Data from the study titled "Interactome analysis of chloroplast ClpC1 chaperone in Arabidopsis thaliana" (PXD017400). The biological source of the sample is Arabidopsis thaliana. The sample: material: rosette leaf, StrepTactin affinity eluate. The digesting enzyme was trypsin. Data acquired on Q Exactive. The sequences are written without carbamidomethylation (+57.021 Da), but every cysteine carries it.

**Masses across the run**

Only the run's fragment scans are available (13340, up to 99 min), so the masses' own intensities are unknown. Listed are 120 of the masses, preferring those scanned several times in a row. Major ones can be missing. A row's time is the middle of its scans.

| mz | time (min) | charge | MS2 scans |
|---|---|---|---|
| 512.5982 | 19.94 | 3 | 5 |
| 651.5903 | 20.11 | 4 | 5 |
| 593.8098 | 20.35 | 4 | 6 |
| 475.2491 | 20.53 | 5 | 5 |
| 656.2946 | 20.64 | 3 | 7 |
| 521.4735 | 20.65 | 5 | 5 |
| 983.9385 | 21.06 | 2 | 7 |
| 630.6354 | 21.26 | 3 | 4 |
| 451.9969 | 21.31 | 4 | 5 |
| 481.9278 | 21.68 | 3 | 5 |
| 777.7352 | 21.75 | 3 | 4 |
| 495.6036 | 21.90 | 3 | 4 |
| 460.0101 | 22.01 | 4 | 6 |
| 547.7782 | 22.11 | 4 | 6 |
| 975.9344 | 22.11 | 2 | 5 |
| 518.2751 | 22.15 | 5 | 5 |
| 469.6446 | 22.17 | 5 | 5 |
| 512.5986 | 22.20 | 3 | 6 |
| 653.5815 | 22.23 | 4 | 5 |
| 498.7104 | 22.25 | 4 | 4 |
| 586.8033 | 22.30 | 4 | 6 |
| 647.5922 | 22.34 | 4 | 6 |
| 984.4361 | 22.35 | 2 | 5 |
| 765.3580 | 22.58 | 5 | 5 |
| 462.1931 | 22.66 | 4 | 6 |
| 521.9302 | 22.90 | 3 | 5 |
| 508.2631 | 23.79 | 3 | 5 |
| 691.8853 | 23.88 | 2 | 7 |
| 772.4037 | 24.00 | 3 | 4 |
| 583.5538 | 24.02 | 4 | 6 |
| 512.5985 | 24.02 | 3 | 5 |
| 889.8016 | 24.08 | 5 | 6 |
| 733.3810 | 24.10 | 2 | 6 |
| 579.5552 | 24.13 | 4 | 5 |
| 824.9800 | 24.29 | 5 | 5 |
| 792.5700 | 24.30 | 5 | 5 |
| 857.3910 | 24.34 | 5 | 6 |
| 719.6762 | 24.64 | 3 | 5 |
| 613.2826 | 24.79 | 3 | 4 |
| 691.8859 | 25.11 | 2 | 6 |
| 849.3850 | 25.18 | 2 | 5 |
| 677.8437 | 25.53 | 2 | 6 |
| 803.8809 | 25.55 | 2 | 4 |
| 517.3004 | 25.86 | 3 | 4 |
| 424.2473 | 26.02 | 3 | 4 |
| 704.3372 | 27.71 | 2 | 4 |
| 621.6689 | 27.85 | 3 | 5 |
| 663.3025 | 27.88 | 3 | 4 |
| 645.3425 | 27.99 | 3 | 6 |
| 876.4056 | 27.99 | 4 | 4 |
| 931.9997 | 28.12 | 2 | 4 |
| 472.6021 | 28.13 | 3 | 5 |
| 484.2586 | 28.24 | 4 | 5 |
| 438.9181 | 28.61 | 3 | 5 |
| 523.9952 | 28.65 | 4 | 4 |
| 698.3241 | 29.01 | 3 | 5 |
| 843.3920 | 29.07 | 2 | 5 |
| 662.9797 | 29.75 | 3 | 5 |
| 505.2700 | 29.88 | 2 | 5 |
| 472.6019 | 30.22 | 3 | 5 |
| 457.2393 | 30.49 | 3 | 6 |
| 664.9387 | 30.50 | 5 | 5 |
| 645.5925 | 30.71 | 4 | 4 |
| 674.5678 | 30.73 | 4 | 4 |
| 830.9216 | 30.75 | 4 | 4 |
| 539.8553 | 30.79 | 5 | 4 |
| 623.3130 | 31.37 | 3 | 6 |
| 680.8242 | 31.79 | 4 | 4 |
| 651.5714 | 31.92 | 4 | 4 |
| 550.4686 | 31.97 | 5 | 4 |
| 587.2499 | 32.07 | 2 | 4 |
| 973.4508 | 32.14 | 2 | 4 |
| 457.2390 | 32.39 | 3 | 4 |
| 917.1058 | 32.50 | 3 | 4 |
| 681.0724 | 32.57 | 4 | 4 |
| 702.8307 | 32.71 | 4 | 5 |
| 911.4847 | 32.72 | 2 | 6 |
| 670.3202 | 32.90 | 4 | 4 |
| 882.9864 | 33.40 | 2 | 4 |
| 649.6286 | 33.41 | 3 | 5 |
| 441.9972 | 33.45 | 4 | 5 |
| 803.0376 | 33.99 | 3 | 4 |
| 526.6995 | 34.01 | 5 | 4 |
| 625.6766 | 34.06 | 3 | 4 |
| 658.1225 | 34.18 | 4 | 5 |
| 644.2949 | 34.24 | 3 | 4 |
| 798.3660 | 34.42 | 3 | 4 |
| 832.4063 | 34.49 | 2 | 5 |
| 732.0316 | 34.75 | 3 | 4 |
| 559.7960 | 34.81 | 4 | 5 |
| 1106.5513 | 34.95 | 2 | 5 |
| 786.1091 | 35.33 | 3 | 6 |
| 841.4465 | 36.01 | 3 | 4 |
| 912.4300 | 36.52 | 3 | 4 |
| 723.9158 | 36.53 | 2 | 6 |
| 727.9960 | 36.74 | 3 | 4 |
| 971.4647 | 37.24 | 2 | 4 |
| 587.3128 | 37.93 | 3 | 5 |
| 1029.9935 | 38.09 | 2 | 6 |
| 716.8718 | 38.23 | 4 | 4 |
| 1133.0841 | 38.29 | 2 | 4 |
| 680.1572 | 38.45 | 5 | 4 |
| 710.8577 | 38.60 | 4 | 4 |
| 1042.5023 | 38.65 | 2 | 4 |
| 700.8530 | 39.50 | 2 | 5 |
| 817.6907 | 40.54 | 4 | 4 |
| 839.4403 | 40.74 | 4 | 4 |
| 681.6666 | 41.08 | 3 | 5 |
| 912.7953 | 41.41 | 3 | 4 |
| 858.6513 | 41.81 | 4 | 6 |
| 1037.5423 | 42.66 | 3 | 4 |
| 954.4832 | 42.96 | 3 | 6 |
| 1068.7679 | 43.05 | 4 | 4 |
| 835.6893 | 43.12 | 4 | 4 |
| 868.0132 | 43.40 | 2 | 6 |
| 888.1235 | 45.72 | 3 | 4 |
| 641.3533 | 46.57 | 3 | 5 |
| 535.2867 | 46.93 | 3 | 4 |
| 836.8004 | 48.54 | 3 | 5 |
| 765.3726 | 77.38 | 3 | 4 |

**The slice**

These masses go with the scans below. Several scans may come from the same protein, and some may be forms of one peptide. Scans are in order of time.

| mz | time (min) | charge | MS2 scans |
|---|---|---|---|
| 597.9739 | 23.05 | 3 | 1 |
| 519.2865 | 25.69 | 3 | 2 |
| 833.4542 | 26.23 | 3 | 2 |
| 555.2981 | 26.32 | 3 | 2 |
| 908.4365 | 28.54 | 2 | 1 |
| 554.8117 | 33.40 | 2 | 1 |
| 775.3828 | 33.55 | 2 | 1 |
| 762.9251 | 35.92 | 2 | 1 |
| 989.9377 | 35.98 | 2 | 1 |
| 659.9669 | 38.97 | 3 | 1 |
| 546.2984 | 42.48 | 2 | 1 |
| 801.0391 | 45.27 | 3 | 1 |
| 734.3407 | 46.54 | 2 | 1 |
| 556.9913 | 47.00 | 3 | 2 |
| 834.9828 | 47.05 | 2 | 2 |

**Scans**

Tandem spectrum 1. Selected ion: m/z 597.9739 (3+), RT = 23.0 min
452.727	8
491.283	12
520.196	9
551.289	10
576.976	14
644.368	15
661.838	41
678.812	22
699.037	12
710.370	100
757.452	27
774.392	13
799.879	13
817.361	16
ID: M[+15.9949]PKPPEDSHLEQIVR
Conf.: fairly high, 90%
Protein: Acetolactate synthase, chloroplastic (ALS, P17597)
Identified fragments: y12++ at 710.370, y11++ at 661.838, y6 at 757.452, y5 at 644.368, y8++ at 491.283

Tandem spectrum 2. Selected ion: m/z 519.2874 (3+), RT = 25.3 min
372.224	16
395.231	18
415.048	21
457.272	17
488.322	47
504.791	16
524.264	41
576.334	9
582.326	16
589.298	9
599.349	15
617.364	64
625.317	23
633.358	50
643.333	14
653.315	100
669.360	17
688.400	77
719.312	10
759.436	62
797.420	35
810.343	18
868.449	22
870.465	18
ID: KAVPEGSQAAESLLR
Conf.: fairly high, 90%
Protein: Acetyl-coenzyme A carboxylase carboxyl transferase subunit beta, chloroplastic (accD, P56765)
Identified fragments: y6 at 688.400, y5 at 617.364, y7 at 759.436, y4 at 488.322, b8 at 797.420, b9 at 868.449, y8-NH3 at 870.465, b7 at 669.360, b6 at 582.326, y5-H2O at 599.349

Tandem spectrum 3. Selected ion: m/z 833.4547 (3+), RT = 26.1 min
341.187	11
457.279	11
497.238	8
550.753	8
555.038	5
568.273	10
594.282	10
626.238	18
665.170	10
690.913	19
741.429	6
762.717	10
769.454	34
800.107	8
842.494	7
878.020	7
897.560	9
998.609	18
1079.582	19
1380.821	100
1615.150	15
ID: TPAASSASAATTTPATLTKPVGVNVGK
Conf.: fairly high, 90%
Protein: Phospho-2-dehydro-3-deoxyheptonate aldolase (At1g22410, Q9SK84)
Identified fragments: y14 at 1380.821, y8 at 769.454, y14++ at 690.913, y23++ at 1079.582, y10 at 998.609, b4 at 341.187, b7-H2O at 568.273, y9 at 897.560, b6-H2O at 497.238, y17++ at 842.494, y18++ at 878.020, y15++ at 741.429

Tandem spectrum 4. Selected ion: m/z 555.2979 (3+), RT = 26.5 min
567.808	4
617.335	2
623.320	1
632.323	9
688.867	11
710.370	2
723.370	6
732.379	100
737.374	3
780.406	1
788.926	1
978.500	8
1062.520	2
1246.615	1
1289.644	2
ID: SLSIERPTYTNLNR
Conf.: high, 99%
Protein: Tubulin alpha-2 chain (TUBA2, B9DGT7)
Identified fragments: y12++ at 732.379, y11++ at 688.867, y10++ at 632.323, y8 at 978.500, y12-H2O++ at 723.370, y9++ at 567.808, y5 at 617.335, y10-NH3 at 1246.615, b11-NH3++ at 623.320, y13++ at 788.926, y6 at 780.406

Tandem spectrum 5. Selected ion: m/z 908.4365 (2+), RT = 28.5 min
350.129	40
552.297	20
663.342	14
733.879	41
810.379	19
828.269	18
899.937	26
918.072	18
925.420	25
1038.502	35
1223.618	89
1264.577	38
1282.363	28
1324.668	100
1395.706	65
ID: GYEAATGKIDEELEYK
Conf.: high, 99%
Protein: Subtilisin-like protease SBT1.3 (SBT1.3, Q9FLI4)
Identified fragments: y11 at 1324.668, y10 at 1223.618, y12 at 1395.706, y13++ at 733.879, b12 at 1264.577, y8 at 1038.502, precursor-NH3++ at 899.937, y7 at 925.420, y4 at 552.297, y6 at 810.379, y5-H2O at 663.342

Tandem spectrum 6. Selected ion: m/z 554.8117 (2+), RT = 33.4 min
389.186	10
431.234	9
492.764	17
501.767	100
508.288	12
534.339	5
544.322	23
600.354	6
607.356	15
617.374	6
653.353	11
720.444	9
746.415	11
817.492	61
ID: QYPLVYLGR
Conf.: high, 99%
Protein: Subtilisin-like protease SBT1.3 (SBT1.3, Q9FLI4)
Identified fragments: y7 at 817.492, y5 at 607.356, y4 at 508.288, b3 at 389.186, y6 at 720.444

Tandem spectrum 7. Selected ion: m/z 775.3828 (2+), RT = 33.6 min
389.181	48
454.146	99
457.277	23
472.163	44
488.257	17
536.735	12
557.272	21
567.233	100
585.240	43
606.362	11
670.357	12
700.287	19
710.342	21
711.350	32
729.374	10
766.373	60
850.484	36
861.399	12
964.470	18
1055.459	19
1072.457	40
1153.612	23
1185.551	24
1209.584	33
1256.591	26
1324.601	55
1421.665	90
ID: KPDDDEPFAGLAFK
Conf.: high, 99%
Protein: Elongation factor G, chloroplastic (CPEFG, Q9SI75)
Identified fragments: y13 at 1421.665, precursor-H2O++ at 766.373, y12 at 1324.601, b10 at 1072.457, y8 at 850.484, y11 at 1209.584, b12 at 1256.591, b11 at 1185.551, b6 at 700.287, b10++ at 536.735, y6 at 606.362

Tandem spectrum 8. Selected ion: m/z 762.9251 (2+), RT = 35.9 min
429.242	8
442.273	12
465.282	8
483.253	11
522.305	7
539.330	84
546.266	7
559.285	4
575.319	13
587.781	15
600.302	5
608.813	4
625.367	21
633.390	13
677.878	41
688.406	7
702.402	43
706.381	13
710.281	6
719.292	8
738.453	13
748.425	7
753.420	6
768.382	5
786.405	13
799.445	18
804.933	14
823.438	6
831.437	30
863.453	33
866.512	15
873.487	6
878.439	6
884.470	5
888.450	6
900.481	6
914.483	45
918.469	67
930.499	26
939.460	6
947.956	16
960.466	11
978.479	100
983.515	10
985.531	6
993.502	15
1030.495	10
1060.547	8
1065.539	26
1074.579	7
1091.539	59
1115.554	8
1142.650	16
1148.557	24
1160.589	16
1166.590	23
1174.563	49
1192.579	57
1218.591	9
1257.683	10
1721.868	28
ID: LGPN[+0.9840]YLQLPVNAPK
Conf.: fairly high, 90%
Protein: Catalase-3 (CAT3, Q42547) (or a close relative)
Identified fragments: y12++ at 677.878, y6 at 625.367, y10 at 1142.650, y8 at 866.512, y7 at 738.453, y13++ at 706.381, y11 at 1257.683, y4 at 429.242, b5 at 546.266, b8 at 900.481

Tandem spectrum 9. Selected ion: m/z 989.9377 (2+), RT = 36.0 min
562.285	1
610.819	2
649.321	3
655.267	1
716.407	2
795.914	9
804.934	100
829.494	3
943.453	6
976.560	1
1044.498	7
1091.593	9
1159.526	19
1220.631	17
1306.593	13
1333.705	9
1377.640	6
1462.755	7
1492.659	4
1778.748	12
ID: TVGGGDDAFN[+0.9840]TFFSETGAGK
Conf.: fairly high, 90%
Protein: Tubulin alpha-2 chain (TUBA2, B9DGT7) (or a close relative)
Identified fragments: y11 at 1159.526, y12 at 1306.593, y18 at 1778.748, y10 at 1044.498, y9 at 943.453, y13 at 1377.640, y14 at 1492.659, y7 at 649.321, y6 at 562.285, b8-H2O at 655.267

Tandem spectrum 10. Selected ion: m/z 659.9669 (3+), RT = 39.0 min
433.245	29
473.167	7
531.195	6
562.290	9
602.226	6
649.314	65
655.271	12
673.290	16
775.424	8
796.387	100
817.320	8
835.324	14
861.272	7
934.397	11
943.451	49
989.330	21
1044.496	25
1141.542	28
Compared with scan 9, the neutral mass is about 0.98 Da lighter. Shared peaks include scan 9's y6, y7, y9 and y10.
ID: TVGGGDDAFNTFFSETGAGK
Conf.: fairly high, 90%
Protein: Tubulin alpha-2 chain (TUBA2, B9DGT7) (or a close relative)
Identified fragments: y8 at 796.387, y7 at 649.314, y9 at 943.451, y5 at 433.245, y11-NH3 at 1141.542, y10 at 1044.496, b8 at 673.290, b8-H2O at 655.271, b10 at 934.397, y6 at 562.290

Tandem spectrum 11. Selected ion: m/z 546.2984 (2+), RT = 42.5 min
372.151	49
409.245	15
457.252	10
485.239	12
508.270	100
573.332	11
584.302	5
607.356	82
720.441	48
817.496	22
Against scan 6, this peptide measures about 17.03 Da lighter. Shared peaks include scan 6's y5, y6 and y7. Shifted by that mass: scan 6's b3 to 372.151.
ID: [-17.0265]-QYPLVYLGR
Conf.: high, 99%
Protein: Subtilisin-like protease SBT1.3 (SBT1.3, Q9FLI4)
Identified fragments: y5 at 607.356, b3 at 372.151, y6 at 720.441, y7 at 817.496, y7++ at 409.245, b4 at 485.239, b5 at 584.302

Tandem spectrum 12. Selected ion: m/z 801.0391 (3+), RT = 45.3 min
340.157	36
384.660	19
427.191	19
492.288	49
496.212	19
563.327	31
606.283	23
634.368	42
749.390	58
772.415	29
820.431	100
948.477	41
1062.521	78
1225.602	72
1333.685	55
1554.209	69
ID: [-17.0265]-QDISSFEGSEIYNQADAAGFIR
Conf.: fairly high, 90%
Protein: Conserved oligomeric Golgi complex subunit 2 (AT9943_LOCUS16582, A0A7G2F0N3)
Identified fragments: y8 at 820.431, y10 at 1062.521, y11 at 1225.602, y7 at 749.390, y4 at 492.288, y6 at 634.368, y9 at 948.477, b3 at 340.157, y5 at 563.327, b5-H2O at 496.212

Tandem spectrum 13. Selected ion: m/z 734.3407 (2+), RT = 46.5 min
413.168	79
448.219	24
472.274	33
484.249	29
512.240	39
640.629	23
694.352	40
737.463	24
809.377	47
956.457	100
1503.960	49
ID: [-17.0265]-QSVDVFDFVSGER
Conf.: fairly high, 90%
Protein: hypothetical protein (AT9943_LOCUS14425, A0A7G2ETY3)
Identified fragments: y8 at 956.457, b4 at 413.168, y7 at 809.377, y6 at 694.352, b5 at 512.240, y4 at 448.219

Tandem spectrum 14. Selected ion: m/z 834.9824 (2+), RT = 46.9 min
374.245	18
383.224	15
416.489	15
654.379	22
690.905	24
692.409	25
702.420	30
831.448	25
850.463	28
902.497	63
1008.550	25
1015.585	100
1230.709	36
ID: ALSPATLLAELNTIGGK
Conf.: fairly high, 90%
Protein: Conserved oligomeric Golgi complex subunit 2 (AT9943_LOCUS16582, A0A7G2F0N3)
Identified fragments: y10 at 1015.585, y9 at 902.497, y7 at 702.420, y8 at 831.448, b7 at 654.379, y4 at 374.245

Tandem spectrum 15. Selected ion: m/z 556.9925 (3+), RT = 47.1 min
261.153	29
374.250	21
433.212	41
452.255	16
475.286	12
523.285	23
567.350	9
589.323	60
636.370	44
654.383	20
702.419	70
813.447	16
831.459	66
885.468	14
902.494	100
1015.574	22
Same neutral mass as scan 14, in a different charge state and at about the same time. The peaks in common include that scan's b7, y7, y8, y9 and y10.
ID: ALSPATLLAELNTIGGK
Conf.: fairly high, 90%
Protein: Conserved oligomeric Golgi complex subunit 2 (AT9943_LOCUS16582, A0A7G2F0N3)
Identified fragments: y9 at 902.494, y7 at 702.419, y8 at 831.459, y6 at 589.323, b7-H2O at 636.370, y3 at 261.153, b6-H2O at 523.285, y10 at 1015.574, b7 at 654.383, y8-H2O at 813.447, y9-NH3 at 885.468, y5 at 475.286, int(PATLLA) at 567.350

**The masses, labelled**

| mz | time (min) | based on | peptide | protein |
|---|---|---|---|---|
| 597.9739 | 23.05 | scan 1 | M[+15.9949]PKPPEDSHLEQIVR | ALS |
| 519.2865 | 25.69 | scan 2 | KAVPEGSQAAESLLR | accD |
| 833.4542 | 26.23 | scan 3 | TPAASSASAATTTPATLTKPVGVNVGK | Phospho-2-dehydro-3-deoxyheptonate aldolase (Q9SK84) |
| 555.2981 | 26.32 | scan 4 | SLSIERPTYTNLNR | TUBA2 |
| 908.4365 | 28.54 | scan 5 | GYEAATGKIDEELEYK | SBT1.3 |
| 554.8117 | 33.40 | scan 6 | QYPLVYLGR | SBT1.3 |
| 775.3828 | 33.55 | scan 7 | KPDDDEPFAGLAFK | CPEFG |
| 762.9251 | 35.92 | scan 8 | LGPN[+0.9840]YLQLPVNAPK | CAT3 (or a close relative) |
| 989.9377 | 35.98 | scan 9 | TVGGGDDAFN[+0.9840]TFFSETGAGK | TUBA2 (or a close relative) |
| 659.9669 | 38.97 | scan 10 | TVGGGDDAFNTFFSETGAGK | TUBA2 (or a close relative) |
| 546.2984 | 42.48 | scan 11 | [-17.0265]-QYPLVYLGR | SBT1.3 |
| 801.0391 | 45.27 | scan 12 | [-17.0265]-QDISSFEGSEIYNQADAAGFIR | Conserved oligomeric Golgi complex subunit 2 (A0A7G2F0N3) |
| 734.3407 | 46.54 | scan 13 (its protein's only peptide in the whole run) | [-17.0265]-QSVDVFDFVSGER | hypothetical protein (A0A7G2ETY3) (rests on one peptide) |
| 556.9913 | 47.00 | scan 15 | ALSPATLLAELNTIGGK | Conserved oligomeric Golgi complex subunit 2 (A0A7G2F0N3) |
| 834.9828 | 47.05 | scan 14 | ALSPATLLAELNTIGGK | Conserved oligomeric Golgi complex subunit 2 (A0A7G2F0N3) |

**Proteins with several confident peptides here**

- Scans 4, 9 and 10: 2 peptides of Tubulin alpha-2 chain (TUBA2, B9DGT7). These scans cover residues 41-60 and 216-229 of its 450 residues. 1 of the peptides could also come from a close relative.
- Scans 5, 6 and 11: 2 peptides of Subtilisin-like protease SBT1.3 (SBT1.3, Q9FLI4). These scans cover residues 204-219 and 385-393 of its 780 residues.
- Scans 12, 14 and 15: 2 peptides of Conserved oligomeric Golgi complex subunit 2 (AT9943_LOCUS16582, A0A7G2F0N3). These scans cover residues 1059-1075 and 1187-1208 of its 1224 residues.